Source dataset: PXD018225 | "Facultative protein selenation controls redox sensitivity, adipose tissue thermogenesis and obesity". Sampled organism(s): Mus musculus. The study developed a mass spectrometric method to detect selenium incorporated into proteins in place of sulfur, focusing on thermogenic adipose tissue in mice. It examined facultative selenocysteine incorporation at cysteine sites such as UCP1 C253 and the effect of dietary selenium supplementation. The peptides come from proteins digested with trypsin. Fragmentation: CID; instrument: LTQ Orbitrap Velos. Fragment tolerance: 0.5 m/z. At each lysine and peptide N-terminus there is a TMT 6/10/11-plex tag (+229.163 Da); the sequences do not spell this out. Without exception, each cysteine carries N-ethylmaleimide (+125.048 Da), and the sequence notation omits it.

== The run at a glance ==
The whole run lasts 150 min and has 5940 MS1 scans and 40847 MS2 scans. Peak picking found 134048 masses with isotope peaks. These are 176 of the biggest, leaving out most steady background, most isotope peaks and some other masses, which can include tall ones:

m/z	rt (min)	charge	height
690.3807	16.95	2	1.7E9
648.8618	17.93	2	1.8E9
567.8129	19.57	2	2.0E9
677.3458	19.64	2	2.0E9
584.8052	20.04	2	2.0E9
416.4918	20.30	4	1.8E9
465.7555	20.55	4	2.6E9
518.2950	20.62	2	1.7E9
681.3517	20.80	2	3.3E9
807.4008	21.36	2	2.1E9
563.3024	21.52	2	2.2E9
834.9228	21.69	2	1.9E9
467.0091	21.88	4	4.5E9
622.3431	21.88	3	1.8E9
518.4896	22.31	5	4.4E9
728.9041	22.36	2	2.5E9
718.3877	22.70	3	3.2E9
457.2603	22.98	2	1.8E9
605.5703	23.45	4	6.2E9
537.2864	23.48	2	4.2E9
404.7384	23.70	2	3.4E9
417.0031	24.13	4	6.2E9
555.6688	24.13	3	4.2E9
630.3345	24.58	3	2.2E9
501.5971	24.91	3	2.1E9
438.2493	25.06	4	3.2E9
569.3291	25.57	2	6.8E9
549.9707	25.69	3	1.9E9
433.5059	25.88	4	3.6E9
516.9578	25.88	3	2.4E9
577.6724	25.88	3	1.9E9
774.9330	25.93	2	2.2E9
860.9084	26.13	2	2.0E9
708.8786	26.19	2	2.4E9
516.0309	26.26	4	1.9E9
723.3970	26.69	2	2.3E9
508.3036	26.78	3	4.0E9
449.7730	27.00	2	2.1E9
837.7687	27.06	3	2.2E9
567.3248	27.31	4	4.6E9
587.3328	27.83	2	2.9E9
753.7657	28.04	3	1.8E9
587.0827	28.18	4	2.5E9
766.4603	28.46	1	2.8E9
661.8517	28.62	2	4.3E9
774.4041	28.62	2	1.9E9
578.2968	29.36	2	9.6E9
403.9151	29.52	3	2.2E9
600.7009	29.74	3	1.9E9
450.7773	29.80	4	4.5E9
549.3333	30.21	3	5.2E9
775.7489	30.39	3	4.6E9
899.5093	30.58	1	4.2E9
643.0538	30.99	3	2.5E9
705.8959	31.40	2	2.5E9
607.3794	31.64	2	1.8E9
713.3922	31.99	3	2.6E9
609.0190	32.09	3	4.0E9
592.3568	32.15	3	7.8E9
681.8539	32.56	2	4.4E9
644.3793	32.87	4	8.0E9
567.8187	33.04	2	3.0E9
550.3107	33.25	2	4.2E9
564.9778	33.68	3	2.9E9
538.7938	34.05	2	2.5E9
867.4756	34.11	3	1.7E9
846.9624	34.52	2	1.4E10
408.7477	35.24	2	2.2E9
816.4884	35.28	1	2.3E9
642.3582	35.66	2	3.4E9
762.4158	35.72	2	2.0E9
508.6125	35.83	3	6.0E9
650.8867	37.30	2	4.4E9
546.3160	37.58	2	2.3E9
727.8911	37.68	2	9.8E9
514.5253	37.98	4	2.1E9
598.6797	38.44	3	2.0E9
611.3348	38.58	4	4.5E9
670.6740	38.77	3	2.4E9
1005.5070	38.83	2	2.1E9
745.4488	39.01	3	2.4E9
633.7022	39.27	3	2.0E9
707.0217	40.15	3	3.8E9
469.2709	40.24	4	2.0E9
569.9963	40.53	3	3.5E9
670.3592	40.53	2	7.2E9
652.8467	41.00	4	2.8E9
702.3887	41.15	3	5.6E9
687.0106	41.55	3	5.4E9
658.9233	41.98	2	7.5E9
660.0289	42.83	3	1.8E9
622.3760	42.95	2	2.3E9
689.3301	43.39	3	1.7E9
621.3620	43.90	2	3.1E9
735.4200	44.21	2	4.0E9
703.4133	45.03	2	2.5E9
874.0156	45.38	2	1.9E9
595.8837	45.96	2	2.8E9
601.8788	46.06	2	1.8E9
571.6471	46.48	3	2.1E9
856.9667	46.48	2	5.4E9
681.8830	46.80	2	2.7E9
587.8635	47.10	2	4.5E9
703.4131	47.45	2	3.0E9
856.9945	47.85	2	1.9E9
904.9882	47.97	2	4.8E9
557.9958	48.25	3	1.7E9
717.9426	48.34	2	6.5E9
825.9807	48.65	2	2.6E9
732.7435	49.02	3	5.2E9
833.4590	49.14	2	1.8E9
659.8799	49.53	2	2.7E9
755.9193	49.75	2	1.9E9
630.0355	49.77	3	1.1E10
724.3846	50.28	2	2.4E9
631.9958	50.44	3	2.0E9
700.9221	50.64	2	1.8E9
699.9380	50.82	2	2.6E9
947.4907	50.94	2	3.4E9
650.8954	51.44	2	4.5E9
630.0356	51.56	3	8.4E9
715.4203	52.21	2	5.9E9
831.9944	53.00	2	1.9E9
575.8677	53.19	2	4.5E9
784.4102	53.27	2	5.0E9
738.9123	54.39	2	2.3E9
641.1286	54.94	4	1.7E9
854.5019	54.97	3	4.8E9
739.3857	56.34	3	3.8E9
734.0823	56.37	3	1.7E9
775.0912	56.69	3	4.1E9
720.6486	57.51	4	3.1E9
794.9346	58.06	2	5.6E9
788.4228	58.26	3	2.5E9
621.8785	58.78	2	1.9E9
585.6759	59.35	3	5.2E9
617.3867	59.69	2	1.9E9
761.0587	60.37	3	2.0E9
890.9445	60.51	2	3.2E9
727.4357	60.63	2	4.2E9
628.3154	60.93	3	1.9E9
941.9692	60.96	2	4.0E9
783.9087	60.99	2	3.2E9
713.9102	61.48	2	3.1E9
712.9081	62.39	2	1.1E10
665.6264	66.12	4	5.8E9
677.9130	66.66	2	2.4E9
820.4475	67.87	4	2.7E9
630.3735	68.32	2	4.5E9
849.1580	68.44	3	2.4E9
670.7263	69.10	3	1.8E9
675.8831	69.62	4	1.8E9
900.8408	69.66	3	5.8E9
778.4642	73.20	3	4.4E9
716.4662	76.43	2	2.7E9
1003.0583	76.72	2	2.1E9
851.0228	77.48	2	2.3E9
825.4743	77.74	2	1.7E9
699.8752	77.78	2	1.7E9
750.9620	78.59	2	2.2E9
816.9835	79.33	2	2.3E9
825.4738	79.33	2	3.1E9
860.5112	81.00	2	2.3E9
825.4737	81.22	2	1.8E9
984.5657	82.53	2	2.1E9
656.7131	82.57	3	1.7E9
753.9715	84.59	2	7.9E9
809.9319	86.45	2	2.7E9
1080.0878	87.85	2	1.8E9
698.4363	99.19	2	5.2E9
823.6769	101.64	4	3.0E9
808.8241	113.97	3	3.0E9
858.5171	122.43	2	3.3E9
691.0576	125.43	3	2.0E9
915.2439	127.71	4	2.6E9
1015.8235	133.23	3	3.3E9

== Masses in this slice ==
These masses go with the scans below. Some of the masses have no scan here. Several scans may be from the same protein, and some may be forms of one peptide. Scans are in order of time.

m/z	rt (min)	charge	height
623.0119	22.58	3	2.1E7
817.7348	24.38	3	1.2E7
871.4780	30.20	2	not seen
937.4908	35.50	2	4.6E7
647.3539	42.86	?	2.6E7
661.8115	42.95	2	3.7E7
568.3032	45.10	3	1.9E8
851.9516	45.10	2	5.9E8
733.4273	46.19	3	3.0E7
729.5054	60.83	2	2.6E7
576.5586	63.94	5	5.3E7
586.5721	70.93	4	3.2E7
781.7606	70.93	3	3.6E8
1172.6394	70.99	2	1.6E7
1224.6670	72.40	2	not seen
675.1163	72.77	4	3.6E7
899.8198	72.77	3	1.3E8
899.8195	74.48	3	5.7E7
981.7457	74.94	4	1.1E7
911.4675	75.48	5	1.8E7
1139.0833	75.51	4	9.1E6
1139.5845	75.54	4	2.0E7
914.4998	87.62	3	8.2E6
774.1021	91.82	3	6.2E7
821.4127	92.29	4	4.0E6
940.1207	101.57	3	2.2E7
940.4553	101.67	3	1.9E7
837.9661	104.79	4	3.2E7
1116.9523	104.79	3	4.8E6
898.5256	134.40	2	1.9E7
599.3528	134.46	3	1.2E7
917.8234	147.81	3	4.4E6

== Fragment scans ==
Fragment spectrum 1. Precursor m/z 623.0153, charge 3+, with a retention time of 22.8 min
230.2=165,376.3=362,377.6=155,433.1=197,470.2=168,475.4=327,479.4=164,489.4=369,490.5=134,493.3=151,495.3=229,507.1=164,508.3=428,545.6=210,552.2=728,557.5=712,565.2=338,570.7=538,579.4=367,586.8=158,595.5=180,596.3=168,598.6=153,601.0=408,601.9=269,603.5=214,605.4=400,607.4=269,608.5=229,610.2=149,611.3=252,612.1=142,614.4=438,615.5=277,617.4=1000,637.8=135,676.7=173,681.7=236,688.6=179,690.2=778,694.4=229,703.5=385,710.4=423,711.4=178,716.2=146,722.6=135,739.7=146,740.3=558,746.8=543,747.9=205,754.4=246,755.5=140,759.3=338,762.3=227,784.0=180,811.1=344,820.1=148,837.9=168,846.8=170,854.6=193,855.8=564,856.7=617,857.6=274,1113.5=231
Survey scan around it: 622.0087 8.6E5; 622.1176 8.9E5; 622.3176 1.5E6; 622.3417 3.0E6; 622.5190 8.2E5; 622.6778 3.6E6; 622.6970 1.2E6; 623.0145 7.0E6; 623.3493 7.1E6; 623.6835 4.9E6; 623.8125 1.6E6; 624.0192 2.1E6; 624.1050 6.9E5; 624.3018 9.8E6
Putative peptide: DLHDQFQHQLK
Reliability: 99%
Peak labels:
ion	m/z
y1	376.3
y2	489.4
y3	617.4
y4	754.4
y7++	579.4
y10++	762.3
y10+++	508.3
b3	595.5
b4	710.4
b6++	493.3
b7	1113.5
b7++	557.5
b9++	690.2
b10++	746.8
y2 13C	490.5
b4 13C	711.4
y4 13C	755.5

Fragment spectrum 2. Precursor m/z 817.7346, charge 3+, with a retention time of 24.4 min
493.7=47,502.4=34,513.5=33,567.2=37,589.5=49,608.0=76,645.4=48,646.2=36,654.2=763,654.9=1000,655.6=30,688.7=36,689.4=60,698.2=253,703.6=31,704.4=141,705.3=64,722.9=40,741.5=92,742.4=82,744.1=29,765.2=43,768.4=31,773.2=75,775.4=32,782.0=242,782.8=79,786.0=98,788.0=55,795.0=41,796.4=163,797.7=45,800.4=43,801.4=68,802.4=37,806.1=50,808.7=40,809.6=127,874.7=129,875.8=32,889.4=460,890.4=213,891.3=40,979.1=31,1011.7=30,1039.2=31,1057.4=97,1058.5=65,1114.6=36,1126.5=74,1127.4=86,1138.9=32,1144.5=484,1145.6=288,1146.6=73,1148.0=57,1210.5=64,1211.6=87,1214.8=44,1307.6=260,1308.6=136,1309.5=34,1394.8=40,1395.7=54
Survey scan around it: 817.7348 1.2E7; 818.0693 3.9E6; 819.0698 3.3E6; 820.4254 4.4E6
Putative peptide: SNASDGQPASPPSGCPMHK
Reliability: 99%
Peak labels:
ion	m/z
y4	741.5
y8	1210.5
y9	1307.6
y9++	654.2
y10	1394.8
y10++	698.2
y12++	782.0
y14++	874.7
b3	502.4
b7	889.4
b9	1057.4
b10	1144.5
b10-NH3	1127.4
b5 or b13-H2O++	704.4
b7 13C	890.4
b9 13C	1058.5
b10 13C	1145.6
y9 13C	1308.6

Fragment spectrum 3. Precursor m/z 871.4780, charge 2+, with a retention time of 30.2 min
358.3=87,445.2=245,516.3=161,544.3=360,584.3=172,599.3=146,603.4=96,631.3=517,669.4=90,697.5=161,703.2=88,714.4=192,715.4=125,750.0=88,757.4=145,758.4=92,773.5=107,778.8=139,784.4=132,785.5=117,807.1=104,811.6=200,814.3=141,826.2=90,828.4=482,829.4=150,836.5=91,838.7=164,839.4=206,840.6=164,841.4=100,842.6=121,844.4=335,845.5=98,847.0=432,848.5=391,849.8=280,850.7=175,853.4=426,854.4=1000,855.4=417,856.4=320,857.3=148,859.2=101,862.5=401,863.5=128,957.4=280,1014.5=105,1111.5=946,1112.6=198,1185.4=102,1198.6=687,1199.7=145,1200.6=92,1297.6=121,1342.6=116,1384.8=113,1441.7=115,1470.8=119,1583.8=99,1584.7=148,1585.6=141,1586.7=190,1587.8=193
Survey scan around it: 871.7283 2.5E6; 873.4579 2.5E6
Putative peptide: AGSVSPGSPPYLQPR
Reliability: 99%
Peak labels:
ion	m/z
y6	773.5
y8	957.4
y9	1014.5
y10	1111.5
y11	1198.6
y12	1297.6
y13	1384.8
y14	1441.7
b2	358.3
b3	445.2
b4	544.3
b5	631.3
b12	1342.6
b13	1470.8
y7-NH3	853.4
b8-H2O	854.4
a4	516.3
a5	603.4
a7	757.4
parent-H2O++	862.5
b8-H2O 13C	855.4
y10 13C	1112.6
y11 13C	1199.7

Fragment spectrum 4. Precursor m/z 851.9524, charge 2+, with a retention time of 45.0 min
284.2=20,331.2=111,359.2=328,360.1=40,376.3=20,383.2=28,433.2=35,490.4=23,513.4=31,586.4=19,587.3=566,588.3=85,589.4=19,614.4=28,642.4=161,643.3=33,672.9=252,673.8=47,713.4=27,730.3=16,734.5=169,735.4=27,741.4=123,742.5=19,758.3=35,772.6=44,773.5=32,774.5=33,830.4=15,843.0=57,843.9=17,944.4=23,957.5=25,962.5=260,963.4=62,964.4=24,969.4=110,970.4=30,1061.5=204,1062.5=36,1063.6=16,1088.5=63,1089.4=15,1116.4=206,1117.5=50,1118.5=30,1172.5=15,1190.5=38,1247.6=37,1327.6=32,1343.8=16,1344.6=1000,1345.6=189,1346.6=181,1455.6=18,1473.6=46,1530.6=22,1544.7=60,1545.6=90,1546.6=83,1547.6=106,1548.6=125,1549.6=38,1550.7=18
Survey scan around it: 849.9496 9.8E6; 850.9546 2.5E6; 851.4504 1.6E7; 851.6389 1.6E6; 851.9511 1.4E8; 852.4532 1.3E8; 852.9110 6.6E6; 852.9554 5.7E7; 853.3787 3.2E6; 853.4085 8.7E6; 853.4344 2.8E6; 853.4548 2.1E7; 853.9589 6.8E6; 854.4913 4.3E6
Putative peptide: EPGEVCFPGGK
Reliability: 99%
Peak labels:
ion	m/z
y1	376.3
y2	433.2
y3	490.4
y4	587.3
y5	734.5
y6	962.5
y7	1061.5
y8	1190.5
y9	1247.6
y10	1344.6
y10++	672.9
b1	359.2
b3	513.4
b4	642.4
b5	741.4
b6	969.4
b7	1116.4
y6-H2O	944.4
a1	331.2
a4	614.4
a5	713.4
a7	1088.5
parent-H2O++	843.0
b1 13C	360.1
y4 13C	588.3
b4 13C	643.3
y5 13C	735.4
b5 13C	742.5
y6 13C	963.4
b6 13C	970.4
y7 13C	1062.5
b7 13C	1117.5
y10 13C	1345.6

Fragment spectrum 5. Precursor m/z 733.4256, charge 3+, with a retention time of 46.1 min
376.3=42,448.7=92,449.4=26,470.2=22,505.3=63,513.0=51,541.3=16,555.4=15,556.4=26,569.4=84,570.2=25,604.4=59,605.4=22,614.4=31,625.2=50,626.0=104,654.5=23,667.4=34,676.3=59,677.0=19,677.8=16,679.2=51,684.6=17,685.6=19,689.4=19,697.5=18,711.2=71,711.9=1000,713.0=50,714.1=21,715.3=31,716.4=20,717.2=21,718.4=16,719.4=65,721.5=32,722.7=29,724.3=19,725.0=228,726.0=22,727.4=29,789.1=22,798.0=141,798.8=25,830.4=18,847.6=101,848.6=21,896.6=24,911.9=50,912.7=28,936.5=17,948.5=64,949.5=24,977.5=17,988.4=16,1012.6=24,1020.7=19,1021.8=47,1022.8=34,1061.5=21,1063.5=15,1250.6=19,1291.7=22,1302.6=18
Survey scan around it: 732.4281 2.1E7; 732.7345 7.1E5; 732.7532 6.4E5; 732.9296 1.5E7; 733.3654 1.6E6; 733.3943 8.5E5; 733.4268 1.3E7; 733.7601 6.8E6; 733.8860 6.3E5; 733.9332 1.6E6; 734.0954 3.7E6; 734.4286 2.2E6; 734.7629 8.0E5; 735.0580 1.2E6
Putative peptide: RIANPDQLLTQDVEK
Reliability: 99%
Peak labels:
ion	m/z
y1	376.3
y2	505.3
y3	604.4
y4	719.4
y6	948.5
y7	1061.5
b6	896.6
b6++	448.7
b7++	513.0
b8++	569.4
b9++	626.0
b12++	798.0
y5 or b13++	847.6
y3 13C	605.4
y6 13C	949.5

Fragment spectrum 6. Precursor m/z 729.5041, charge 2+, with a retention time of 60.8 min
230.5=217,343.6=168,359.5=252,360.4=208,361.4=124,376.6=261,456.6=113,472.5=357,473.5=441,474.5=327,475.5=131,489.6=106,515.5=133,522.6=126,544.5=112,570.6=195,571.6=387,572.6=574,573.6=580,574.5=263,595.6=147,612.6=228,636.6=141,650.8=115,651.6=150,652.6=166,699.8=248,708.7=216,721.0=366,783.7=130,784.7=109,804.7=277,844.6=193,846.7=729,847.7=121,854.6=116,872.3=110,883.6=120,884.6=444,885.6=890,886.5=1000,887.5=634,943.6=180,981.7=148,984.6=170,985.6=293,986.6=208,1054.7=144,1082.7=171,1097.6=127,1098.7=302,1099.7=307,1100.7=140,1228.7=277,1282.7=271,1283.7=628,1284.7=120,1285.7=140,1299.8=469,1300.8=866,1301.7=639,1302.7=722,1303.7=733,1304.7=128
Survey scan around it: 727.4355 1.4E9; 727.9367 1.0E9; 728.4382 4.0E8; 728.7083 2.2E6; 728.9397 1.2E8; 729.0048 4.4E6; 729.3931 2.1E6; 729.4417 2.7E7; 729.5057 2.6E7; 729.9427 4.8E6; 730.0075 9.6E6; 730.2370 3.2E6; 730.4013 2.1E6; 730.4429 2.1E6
Putative peptide: IIRPIFLK
Reliability: 50%
Alternative assignments: LLRPLFIK (confidence 50%)
Peak labels under the best match:
ion	m/z
y2	489.6
y3	636.6
y5	846.7
b2	456.6
b3	612.6
b7	1082.7
y6-NH3	985.6
b5-H2O	804.7
y5 13C	847.7
y6-NH3 13C	986.6

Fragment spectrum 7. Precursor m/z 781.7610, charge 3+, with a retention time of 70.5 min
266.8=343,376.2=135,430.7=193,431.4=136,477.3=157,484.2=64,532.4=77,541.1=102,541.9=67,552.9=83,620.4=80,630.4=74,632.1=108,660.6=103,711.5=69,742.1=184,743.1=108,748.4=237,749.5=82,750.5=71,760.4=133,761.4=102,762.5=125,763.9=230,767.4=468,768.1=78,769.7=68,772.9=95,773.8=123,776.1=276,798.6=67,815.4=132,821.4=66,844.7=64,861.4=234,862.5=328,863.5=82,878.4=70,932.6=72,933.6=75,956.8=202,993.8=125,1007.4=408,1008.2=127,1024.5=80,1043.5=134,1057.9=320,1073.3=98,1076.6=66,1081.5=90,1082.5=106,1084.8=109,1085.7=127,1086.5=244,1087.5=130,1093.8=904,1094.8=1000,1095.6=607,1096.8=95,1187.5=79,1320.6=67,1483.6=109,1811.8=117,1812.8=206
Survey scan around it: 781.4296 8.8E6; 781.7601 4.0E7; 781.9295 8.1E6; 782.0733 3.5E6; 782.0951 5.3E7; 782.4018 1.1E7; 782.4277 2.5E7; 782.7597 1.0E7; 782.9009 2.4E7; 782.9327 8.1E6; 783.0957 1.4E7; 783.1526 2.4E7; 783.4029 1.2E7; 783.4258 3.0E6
Putative peptide: TTGMGAIYGMAQATIDRK
Reliability: 99%
Peak labels:
ion	m/z
y1	376.2
y2++	266.8
y4	760.4
y6	932.6
y9++	632.1
y10++	660.6
y12++	798.6
y14++	862.5
y16++	956.8
y17++	1007.4
b4	620.4
b6	748.4
b8	1024.5
b9	1081.5
b9++	541.1
b16	1811.8
y3-NH3	630.4
y7-NH3	1043.5
y5++ or b7++	431.4
y11++ or b13++	742.1
b7 or y5	861.4
parent-H2O+++	776.1
b6 13C	749.5

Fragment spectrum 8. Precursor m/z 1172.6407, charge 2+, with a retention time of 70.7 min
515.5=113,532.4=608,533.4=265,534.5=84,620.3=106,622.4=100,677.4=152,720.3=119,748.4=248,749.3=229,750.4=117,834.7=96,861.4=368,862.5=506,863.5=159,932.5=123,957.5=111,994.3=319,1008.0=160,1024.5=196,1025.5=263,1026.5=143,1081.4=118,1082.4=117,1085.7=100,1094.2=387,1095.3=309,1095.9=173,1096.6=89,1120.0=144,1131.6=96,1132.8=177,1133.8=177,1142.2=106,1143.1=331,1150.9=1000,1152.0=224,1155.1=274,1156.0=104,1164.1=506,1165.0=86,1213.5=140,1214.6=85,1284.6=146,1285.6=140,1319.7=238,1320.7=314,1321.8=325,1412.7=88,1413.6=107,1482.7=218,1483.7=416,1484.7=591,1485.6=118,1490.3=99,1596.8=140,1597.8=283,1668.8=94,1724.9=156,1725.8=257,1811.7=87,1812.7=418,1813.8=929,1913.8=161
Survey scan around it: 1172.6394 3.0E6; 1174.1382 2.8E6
Putative peptide: TTGMGAIYGMAQATIDRK selected as M+1
Reliability: 75%
Alternative assignments: TTGMGAIYGMAQ(deam)ATIDRK (confidence 25%)
Peak labels under the best match:
ion	m/z
y2	532.4
y6	932.5
y8	1131.6
y10	1319.7
y14++	862.5
b4	620.3
b5	677.4
b6	748.4
b8	1024.5
b9	1081.4
b16	1811.7
a6	720.3
a15	1668.8
b7 or y5	861.4
b13 or y11	1482.7
parent-NH3++	1164.1
y2 13C	533.4

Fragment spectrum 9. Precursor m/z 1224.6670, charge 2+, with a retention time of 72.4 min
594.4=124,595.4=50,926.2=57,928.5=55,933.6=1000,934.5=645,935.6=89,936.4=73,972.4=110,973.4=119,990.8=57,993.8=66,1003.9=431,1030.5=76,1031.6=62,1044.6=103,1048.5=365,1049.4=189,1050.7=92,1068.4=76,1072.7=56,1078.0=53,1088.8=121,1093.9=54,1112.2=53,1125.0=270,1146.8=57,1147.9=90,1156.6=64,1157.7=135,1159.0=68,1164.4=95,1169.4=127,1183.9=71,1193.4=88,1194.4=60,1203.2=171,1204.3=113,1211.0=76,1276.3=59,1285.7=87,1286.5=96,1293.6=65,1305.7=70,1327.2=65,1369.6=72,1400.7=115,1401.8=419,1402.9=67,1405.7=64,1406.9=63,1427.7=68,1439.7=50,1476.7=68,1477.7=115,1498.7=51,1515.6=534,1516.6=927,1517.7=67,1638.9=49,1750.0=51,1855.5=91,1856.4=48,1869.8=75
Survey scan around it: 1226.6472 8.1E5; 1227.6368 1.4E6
Putative peptide: TVLEHYALEDDPLEAFK
Reliability: 90%
Peak labels:
ion	m/z
y3	594.4
y6	933.6
y7	1048.5
y10	1405.7
y11	1476.7
b6	972.4
b8	1156.6
b9	1285.7
b10	1400.7
b11	1515.6
y7-H2O	1030.5
y16-H2O++	1050.7
b11-NH3	1498.7
y3 13C	595.4
y6 13C	934.5
y7 13C	1049.4
y10 13C	1406.9

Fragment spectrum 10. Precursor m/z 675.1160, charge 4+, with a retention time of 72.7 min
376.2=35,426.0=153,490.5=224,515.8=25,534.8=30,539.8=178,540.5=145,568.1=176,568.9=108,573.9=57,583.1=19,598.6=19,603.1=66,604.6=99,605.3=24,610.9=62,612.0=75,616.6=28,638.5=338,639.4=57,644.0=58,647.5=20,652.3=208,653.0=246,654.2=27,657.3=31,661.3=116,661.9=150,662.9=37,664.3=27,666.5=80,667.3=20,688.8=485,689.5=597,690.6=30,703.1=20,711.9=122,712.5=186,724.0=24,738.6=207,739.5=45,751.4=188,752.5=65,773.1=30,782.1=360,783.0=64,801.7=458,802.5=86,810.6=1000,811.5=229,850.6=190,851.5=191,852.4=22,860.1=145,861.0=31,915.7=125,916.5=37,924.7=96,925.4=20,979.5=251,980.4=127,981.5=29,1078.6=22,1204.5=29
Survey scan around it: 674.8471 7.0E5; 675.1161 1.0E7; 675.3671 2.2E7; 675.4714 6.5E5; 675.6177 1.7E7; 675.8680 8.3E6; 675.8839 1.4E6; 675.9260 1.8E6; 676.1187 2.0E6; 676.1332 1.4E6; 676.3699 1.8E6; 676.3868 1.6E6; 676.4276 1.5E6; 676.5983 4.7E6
Putative peptide: LGFGFVEVGSVTPQPQEGNPRPR
Reliability: 90%
Peak labels:
ion	m/z
y11++	638.5
y12++	688.8
y13++	738.6
y14++	782.1
y15++	810.6
y16++	860.1
y17++	924.7
b4	604.6
b5	751.4
b6	850.6
b7	979.5
b7++	490.5
b8	1078.6
b8++	539.8
b11++	661.3
b12++	711.9
y15-H2O++	801.7
b11-H2O++	652.3
b12-H2O++	703.1
y11+++ or b6++	426.0
b5 13C	752.5
b7 13C	980.4

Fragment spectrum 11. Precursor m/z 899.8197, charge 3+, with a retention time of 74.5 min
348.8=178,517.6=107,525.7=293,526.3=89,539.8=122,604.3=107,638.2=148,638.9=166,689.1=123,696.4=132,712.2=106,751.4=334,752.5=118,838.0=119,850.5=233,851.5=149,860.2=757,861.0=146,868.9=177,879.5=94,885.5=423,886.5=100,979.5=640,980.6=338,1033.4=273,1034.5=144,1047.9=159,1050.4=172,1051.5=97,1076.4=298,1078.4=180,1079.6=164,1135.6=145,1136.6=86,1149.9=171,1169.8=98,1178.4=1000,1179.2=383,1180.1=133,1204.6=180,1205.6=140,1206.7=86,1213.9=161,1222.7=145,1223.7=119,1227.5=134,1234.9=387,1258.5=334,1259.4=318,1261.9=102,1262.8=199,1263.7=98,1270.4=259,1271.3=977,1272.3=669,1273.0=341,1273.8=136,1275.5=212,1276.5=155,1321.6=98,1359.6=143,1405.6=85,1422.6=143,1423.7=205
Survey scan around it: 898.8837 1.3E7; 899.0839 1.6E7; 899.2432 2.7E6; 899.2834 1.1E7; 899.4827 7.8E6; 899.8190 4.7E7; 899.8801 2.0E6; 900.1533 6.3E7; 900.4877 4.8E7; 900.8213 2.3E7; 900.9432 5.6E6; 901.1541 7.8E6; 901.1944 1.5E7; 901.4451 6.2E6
The same neutral mass as scan 10, at another charge, but 2 min later. Recurring here: that scan's b4, b5, b6, b7, y11++, y12++ and y16++.
Putative peptide: LGFGFVEVGSVTPQPQEGNPRPR
Reliability: 99%
Peak labels:
ion	m/z
y6	696.4
y6++	348.8
y9	1050.4
y11	1275.5
y11++	638.2
y12++	689.1
y16++	860.2
y19++	1047.9
y20++	1076.4
y21++	1149.9
b4	604.3
b5	751.4
b6	850.5
b7	979.5
b10	1222.7
b11	1321.6
b12	1422.6
b21++	1213.9
y9-NH3	1033.4
b9 or b20++	1135.6
y10 or y22++	1178.4
b10-H2O or b21-H2O++	1204.6
b5 13C	752.5
b6 13C	851.5
b7 13C	980.6
y9-NH3 13C	1034.5
y9 13C	1051.5
b10 13C	1223.7
y11 13C	1276.5

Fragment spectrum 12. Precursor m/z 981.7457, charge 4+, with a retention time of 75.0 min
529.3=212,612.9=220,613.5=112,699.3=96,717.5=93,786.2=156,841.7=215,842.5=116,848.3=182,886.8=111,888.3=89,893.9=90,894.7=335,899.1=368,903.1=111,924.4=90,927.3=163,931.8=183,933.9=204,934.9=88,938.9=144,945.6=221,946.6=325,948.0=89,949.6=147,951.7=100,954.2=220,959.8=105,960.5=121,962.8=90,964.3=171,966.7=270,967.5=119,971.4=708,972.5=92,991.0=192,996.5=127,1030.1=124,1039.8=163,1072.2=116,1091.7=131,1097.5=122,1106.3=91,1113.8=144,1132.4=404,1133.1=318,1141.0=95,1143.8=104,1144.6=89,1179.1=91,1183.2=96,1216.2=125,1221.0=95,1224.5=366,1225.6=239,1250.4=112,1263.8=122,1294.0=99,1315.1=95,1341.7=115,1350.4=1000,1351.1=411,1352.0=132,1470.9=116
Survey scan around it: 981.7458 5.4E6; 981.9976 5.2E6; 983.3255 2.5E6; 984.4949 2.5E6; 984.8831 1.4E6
Putative peptide: TPELLTSSRPEQLDPSPFSQTSAPGSPNGWPQER selected as M+1
Reliability: 85%
Peak labels:
ion	m/z
y4	529.3
y11	1224.5
y11++	612.9
b7	971.4
b13++	841.7
b14++	899.1
b16++	991.0
b17++	1039.8
b23++	1350.4
b26++	1470.9
b7 13C	972.5
y11 13C	1225.6

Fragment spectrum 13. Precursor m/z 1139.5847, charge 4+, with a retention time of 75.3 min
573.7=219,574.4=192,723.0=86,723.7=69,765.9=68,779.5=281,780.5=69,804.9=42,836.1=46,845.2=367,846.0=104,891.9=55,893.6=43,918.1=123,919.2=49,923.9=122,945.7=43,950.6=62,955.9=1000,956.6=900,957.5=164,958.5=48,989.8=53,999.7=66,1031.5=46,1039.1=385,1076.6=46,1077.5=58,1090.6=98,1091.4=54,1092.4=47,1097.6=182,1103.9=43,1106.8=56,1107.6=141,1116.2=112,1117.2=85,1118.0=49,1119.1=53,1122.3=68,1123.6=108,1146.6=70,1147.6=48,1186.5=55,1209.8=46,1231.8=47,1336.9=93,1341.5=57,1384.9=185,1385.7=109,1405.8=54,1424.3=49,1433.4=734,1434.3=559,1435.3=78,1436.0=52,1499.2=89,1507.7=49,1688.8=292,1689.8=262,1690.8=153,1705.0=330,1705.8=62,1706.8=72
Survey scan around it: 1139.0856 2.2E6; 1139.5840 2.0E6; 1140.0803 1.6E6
Putative peptide: DKESLDPSNLMPPPNQTPSPDQPFTLSTSREESSIPR selected as M+2
Reliability: 80%
Alternative assignments: DKESLDPSNLMPPPN(deam)QTPSPDQPFTLSTSREESSIPR selected as M+1 (confidence 5%)
Peak labels under the best match:
ion	m/z
y15	1706.8
y20++	1116.2
y25++	1384.9
y25+++	923.9
y26++	1433.4
y26+++	955.9
y27++	1499.2
y27+++	999.7
b6	1146.6
b6++	573.7
b9++	723.0
b10++	779.5
b11	1688.8
b11++	845.2
b12++	893.6
b6 13C	1147.6
b11 13C	1689.8

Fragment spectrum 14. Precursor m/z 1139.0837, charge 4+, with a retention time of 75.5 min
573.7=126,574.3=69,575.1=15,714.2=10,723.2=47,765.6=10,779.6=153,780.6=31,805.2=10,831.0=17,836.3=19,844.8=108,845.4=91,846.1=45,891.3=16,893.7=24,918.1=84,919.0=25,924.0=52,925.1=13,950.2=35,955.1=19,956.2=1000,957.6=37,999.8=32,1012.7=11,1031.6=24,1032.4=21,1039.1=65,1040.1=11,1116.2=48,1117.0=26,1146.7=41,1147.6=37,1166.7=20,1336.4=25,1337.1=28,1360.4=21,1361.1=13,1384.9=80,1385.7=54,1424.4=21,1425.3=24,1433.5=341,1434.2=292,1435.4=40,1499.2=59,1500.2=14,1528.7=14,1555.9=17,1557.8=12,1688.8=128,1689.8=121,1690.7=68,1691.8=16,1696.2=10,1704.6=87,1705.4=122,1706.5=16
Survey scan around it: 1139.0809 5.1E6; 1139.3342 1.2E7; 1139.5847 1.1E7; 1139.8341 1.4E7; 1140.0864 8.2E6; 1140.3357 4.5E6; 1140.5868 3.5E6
Putative peptide: DKESLDPSNLMPPPNQTPSPDQPFTLSTSREESSIPR
Reliability: 90%
Peak labels:
ion	m/z
y16++	918.1
y20++	1116.2
y21++	1166.7
y24++	1336.4
y25++	1384.9
y26++	1433.5
y26+++	956.2
y27+++	999.8
y31++	1704.6
b5	1031.6
b6	1146.7
b6++	573.7
b10++	779.6
b11	1688.8
b11++	844.8
b12++	893.7
b21++	1360.4
b6 13C	1147.6
b11 13C	1689.8

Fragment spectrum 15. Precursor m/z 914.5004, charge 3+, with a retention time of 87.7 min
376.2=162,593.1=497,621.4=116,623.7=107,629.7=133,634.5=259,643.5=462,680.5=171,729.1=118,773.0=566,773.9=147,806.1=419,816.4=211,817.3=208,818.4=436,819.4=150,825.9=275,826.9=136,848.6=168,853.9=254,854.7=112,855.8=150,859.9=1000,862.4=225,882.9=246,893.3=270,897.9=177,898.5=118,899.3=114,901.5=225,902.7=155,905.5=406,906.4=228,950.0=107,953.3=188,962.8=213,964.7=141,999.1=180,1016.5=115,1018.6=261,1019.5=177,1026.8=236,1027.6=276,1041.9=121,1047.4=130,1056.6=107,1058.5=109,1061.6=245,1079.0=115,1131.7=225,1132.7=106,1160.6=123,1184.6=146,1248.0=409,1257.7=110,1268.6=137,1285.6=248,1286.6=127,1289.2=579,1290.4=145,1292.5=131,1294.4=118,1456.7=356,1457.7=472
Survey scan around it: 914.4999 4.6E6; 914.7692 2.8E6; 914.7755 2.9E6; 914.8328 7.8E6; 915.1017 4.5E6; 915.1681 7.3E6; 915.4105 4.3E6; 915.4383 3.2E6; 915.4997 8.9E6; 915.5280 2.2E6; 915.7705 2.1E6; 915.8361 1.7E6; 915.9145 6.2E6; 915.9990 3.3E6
Putative peptide: KENAPGETPCLLSPALFQSR
Reliability: 90%
Peak labels:
ion	m/z
y7	818.4
y8	905.5
y9	1018.6
y10	1131.7
y11++	680.5
y12	1456.7
y12++	729.1
b4	901.5
b7	1184.6
b7++	593.1
b8	1285.6
b8++	643.5
b10++	806.1
b11++	862.4
b13++	962.8
b8-NH3	1268.6
a6	1027.6
a8	1257.7
y7 13C	819.4
y8 13C	906.4
y9 13C	1019.5
y10 13C	1132.7
b8 13C	1286.6

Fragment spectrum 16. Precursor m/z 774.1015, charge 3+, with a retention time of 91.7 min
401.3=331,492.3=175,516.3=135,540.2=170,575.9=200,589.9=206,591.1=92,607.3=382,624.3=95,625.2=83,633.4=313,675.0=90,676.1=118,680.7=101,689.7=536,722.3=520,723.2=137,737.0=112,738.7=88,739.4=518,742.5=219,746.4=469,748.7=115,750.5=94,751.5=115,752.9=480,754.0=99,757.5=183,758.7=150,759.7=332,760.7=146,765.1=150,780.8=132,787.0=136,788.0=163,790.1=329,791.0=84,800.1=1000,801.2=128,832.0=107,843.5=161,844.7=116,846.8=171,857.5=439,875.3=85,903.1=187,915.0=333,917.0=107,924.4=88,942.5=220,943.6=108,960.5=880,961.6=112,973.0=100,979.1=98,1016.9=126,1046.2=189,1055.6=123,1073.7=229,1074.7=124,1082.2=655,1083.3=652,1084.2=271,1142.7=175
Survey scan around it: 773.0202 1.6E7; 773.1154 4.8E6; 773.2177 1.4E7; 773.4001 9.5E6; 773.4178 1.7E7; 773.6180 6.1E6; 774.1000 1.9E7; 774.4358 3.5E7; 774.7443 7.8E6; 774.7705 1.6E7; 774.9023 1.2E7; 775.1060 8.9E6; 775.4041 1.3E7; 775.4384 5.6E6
Putative peptide: FDDDKVSIVTPEDILR
Reliability: 99%
Peak labels:
ion	m/z
y3	401.3
y4	516.3
y6	742.5
y7	843.5
y8	942.5
y9	1055.6
y10	1142.7
y12++	800.1
y13++	857.5
y14++	915.0
y15++	973.0
b2	492.3
b3	607.3
b4	722.3
b6++	589.9
b7++	633.4
b8++	689.7
b9++	739.4
b10++	790.1
b12++	903.1
b13++	960.5
b15++	1073.7
b4 13C	723.2
y8 13C	943.6

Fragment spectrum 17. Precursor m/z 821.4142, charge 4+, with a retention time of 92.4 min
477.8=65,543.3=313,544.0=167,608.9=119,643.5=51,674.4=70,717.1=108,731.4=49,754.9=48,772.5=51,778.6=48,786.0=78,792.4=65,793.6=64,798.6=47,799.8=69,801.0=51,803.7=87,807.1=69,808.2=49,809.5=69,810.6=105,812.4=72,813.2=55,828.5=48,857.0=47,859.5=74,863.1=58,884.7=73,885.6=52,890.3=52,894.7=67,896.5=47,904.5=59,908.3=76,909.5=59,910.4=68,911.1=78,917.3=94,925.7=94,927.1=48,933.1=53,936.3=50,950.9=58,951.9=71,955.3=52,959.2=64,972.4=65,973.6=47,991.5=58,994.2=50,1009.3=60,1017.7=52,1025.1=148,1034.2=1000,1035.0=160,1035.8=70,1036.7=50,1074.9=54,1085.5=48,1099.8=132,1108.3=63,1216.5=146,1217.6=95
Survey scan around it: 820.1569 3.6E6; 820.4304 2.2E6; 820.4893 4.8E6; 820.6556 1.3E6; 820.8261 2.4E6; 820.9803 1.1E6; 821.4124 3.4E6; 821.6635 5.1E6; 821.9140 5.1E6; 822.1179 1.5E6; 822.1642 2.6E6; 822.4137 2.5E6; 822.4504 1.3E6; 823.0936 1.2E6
Putative peptide: ESLDPSNLMPPPNQTPSPDQPFTLSTSR
Reliability: 90%
Peak labels:
ion	m/z
y8	908.3
y13++	717.1
y19++	1034.2
y20++	1099.8
b4	674.4
b7	972.4
b8	1085.5
b8++	543.3
b9	1216.5
b9++	608.9
b15++	925.7
y19-H2O++	1025.1
b15-H2O++ or b15-NH3++	917.3
b7 13C	973.6
b9 13C	1217.6

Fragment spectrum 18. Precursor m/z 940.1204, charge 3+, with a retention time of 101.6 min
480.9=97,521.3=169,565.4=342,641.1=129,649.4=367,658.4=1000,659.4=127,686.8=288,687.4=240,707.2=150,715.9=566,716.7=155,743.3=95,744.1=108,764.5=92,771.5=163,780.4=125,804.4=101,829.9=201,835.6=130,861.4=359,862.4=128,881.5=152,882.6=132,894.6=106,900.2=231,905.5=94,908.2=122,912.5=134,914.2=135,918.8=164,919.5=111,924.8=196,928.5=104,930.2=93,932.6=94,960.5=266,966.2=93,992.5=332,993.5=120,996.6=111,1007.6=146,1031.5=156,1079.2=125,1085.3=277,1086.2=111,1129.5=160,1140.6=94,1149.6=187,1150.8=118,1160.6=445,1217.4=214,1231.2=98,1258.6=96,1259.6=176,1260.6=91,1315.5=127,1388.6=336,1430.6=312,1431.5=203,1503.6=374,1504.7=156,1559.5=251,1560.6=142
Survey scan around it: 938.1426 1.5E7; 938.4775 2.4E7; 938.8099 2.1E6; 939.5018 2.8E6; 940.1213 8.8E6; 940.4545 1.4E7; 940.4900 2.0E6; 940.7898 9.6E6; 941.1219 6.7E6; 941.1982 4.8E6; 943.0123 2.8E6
Putative peptide: QYPWGVAEVEN(deam)GEHCDFTILR
Reliability: 99%
Peak labels:
ion	m/z
y5	649.4
y6	764.5
y7	992.5
y8	1129.5
y8++	565.4
y9	1258.6
y10	1315.5
y10++	658.4
y11	1430.6
y11++	715.9
y12	1559.5
y12++	780.4
y13++	829.9
y14++	894.6
y15++	930.2
y19++	1149.6
y20++	1231.2
b2	521.3
b4	804.4
b5	861.4
b6	960.5
b7	1031.5
b8	1160.6
b9	1259.6
b10	1388.6
b11	1503.6
b14++	914.2
b16++	1085.3
y19-H2O++	1140.6
b11-H2O++	743.3
b5 13C	862.4
y7 13C	993.5
b9 13C	1260.6
y11 13C	1431.5
b11 13C	1504.7
y12 13C	1560.6

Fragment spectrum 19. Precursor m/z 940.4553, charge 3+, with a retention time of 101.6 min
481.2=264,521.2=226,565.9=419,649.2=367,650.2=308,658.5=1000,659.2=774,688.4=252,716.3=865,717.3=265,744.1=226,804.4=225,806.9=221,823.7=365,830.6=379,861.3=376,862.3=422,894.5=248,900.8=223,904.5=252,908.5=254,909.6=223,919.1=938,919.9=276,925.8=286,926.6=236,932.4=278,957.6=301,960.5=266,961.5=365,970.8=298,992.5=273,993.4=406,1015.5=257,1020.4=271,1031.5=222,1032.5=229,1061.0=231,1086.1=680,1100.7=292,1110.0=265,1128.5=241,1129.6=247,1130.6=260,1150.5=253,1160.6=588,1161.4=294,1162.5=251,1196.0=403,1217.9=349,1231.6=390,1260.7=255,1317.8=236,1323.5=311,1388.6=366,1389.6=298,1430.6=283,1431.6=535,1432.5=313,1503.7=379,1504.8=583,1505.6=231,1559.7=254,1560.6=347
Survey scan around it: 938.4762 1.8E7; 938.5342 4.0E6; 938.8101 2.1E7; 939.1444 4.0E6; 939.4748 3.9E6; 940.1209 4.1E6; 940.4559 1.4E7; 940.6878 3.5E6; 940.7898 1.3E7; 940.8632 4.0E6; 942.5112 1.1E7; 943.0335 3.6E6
Putative peptide: QYPWGVAEVEN(deam)GEHCDFTILR selected as M+1
Reliability: 90%
Peak labels:
ion	m/z
y5	649.2
y7	992.5
y8	1129.6
y10++	658.5
y11	1430.6
y11++	716.3
y12	1559.7
y14++	894.5
y18++	1100.7
b2	521.2
b4	804.4
b5	861.3
b6	960.5
b7	1031.5
b8	1160.6
b10	1388.6
b11	1503.7
b12	1560.6
a6	932.4
b10 13C	1389.6

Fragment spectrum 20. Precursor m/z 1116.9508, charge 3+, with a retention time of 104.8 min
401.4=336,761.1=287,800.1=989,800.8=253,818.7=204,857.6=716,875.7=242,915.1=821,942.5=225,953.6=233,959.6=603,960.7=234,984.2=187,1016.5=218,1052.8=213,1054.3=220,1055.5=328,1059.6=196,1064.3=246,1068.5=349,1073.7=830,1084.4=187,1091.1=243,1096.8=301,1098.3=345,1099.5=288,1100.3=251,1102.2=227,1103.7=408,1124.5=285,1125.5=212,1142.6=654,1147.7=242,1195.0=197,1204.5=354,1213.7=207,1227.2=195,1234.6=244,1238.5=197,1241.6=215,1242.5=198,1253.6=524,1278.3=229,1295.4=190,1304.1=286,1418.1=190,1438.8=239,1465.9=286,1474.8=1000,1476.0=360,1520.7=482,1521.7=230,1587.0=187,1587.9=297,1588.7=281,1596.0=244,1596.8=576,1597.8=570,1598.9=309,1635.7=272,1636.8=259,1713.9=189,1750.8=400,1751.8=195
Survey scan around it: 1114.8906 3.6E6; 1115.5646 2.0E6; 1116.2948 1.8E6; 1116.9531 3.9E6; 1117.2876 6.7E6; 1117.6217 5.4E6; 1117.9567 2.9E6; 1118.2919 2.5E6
Relative to scan 16, the neutral mass is about 1028.55 Da heavier. Shared peaks include scan 16's y3, y8, y9, y10, y12++, y13++ and y14++. Moved by the same mass, divided by the ion's charge: scan 16's b2 to 1520.7 (b8 here), b3 to 1635.7 (b9 here), b4 to 1750.8 (b10 here), b7++ to 1147.7 (b13++ here), b9++ to 1253.6 (b15++ here).
Putative peptide: QDEWIKFDDDKVSIVTPEDILR
Reliability: 99%
Peak labels:
ion	m/z
y3	401.4
y8	942.5
y9	1055.5
y10	1142.6
y11	1241.6
y12++	800.1
y13	1713.9
y13++	857.6
y14++	915.1
y20++	1438.8
y20+++	959.6
b8	1520.7
b8++	761.1
b9	1635.7
b9++	818.7
b10	1750.8
b13++	1147.7
b14++	1204.5
b15++	1253.6
b16++	1304.1
b19++	1474.8
b21++	1587.9
y10-H2O	1124.5
b16-H2O++	1295.4
b19-H2O++	1465.9
y10-H2O 13C	1125.5
y11 13C	1242.5
b8 13C	1521.7
b9 13C	1636.8
b10 13C	1751.8

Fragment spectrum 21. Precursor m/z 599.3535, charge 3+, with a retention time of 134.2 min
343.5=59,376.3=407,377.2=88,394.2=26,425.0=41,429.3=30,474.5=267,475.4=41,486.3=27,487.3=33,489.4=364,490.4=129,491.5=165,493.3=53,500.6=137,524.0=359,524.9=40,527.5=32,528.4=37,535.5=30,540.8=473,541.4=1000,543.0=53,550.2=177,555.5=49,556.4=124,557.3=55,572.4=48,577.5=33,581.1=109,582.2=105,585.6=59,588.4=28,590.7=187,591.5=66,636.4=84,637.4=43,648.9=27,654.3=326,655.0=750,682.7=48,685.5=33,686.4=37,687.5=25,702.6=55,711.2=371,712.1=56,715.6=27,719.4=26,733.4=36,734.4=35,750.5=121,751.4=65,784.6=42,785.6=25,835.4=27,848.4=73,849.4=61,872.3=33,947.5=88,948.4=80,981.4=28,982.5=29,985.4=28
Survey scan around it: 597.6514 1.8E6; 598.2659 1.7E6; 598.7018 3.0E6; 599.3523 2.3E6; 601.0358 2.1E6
Putative peptide: NDFLEVVNFLK
Reliability: 99%
Peak labels:
ion	m/z
y1	376.3
y2	489.4
y3	636.4
y4	750.5
b4	719.4
b5	848.4
b6	947.5
b6++	474.5
b7++	524.0
b8++	581.1
b9++	654.3
b10++	711.2
y4-NH3	733.4
y1 13C	377.2
y2 13C	490.4
y3 13C	637.4
y4 13C	751.4

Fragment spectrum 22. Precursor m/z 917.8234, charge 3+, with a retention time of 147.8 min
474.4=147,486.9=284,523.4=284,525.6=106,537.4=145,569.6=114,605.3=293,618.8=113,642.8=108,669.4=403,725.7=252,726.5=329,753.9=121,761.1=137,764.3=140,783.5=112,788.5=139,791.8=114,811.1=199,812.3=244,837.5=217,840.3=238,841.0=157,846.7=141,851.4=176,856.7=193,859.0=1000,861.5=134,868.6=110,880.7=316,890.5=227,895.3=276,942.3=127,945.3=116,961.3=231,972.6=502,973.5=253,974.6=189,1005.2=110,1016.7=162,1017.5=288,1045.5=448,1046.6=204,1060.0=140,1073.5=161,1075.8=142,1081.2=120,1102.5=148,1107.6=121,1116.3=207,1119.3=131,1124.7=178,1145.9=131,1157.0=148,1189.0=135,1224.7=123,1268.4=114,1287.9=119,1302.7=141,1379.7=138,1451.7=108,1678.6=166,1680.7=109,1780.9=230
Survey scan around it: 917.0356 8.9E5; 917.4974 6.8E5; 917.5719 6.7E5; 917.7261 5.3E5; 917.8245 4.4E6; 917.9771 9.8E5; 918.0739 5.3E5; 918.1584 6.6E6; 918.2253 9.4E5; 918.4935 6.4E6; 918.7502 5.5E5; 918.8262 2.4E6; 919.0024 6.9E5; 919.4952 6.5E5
Putative peptide: FPLMLDVYELCTPELQEK
Reliability: 90%
Peak labels:
ion	m/z
y6	972.6
y6++	486.9
y7	1073.5
y7++	537.4
y13++	961.3
b2	474.4
b7	1045.5
b9++	669.4
b10++	725.7
b11++	840.3
b12++	890.5
b15++	1060.0
b17++	1189.0
y6 13C	973.5
b7 13C	1046.6

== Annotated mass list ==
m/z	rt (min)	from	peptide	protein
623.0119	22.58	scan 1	DLHDQFQHQLK	Vps11
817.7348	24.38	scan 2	SNASDGQPASPPSGCPMHK	Hccs
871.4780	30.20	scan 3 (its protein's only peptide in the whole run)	AGSVSPGSPPYLQPR	Tns2 (rests on one peptide)
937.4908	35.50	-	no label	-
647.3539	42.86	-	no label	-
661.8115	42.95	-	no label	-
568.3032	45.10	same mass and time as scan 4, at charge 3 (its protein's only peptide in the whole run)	EPGEVCFPGGK	Nudt7 (rests on one peptide)
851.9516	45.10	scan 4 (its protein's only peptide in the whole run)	EPGEVCFPGGK	Nudt7 (rests on one peptide)
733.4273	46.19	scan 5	RIANPDQLLTQDVEK	Abcd3
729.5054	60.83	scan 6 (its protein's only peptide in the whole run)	IIRPIFLK (I or L uncertain)	Muc16 (rests on one peptide)
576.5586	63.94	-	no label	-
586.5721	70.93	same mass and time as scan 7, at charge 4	TTGMGAIYGMAQATIDRK	Sgpl1
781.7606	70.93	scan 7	TTGMGAIYGMAQATIDRK	Sgpl1
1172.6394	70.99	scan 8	TTGMGAIYGMAQATIDRK selected as M+1 (uncertain)	Sgpl1
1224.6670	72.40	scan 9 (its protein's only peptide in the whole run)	TVLEHYALEDDPLEAFK	Timm50 (rests on one peptide)
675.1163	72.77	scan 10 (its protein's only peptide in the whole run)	LGFGFVEVGSVTPQPQEGNPRPR	Dhodh (rests on one peptide)
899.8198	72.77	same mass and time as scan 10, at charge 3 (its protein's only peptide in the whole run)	LGFGFVEVGSVTPQPQEGNPRPR	Dhodh (rests on one peptide)
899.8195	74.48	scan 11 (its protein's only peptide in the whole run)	LGFGFVEVGSVTPQPQEGNPRPR	Dhodh (rests on one peptide)
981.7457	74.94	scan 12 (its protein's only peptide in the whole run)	TPELLTSSRPEQLDPSPFSQTSAPGSPNGWPQER selected as M+1	Tns2 (rests on one peptide)
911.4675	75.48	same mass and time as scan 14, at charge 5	DKESLDPSNLMPPPNQTPSPDQPFTLSTSREESSIPR	Hccs
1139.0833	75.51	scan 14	DKESLDPSNLMPPPNQTPSPDQPFTLSTSREESSIPR	Hccs
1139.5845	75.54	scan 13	DKESLDPSNLMPPPNQTPSPDQPFTLSTSREESSIPR selected as M+2 (uncertain)	Hccs
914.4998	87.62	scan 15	KENAPGETPCLLSPALFQSR	Scyl3
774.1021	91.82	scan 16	FDDDKVSIVTPEDILR	Usp14
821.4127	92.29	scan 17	ESLDPSNLMPPPNQTPSPDQPFTLSTSR	Hccs
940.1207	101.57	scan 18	QYPWGVAEVEN(deam)GEHCDFTILR	Septin7
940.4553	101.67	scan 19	QYPWGVAEVEN(deam)GEHCDFTILR selected as M+1	Septin7
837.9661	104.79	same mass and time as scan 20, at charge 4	QDEWIKFDDDKVSIVTPEDILR	Usp14
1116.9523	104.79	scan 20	QDEWIKFDDDKVSIVTPEDILR	Usp14
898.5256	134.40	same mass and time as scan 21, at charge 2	NDFLEVVNFLK	Scyl3
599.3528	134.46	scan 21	NDFLEVVNFLK	Scyl3
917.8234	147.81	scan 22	FPLMLDVYELCTPELQEK	Usp14

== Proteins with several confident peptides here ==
- Scans 2, 13, 14 and 17: 3 peptides of Holocytochrome c-type synthase (Hccs, P53702). These scans cover residues 15-33 and 79-115 of its 272 residues.
- Scans 3 and 12: 2 peptides of Tensin-2 (Tns2, Q8CGB6). These scans cover residues 828-842 and 957-990 of its 1400 residues.
- Scans 15 and 21: 2 peptides of Protein-associating with the carboxyl-terminal domain of ezrin (Scyl3, Q9DBQ7). These scans cover residues 247-257 and 318-337 of its 735 residues.
- Scans 16, 20 and 22: 3 peptides of Ubiquitin carboxyl-terminal hydrolase 14 (Usp14, Q9JMA1). These scans cover residues 349-366 and 443-464 of its 493 residues.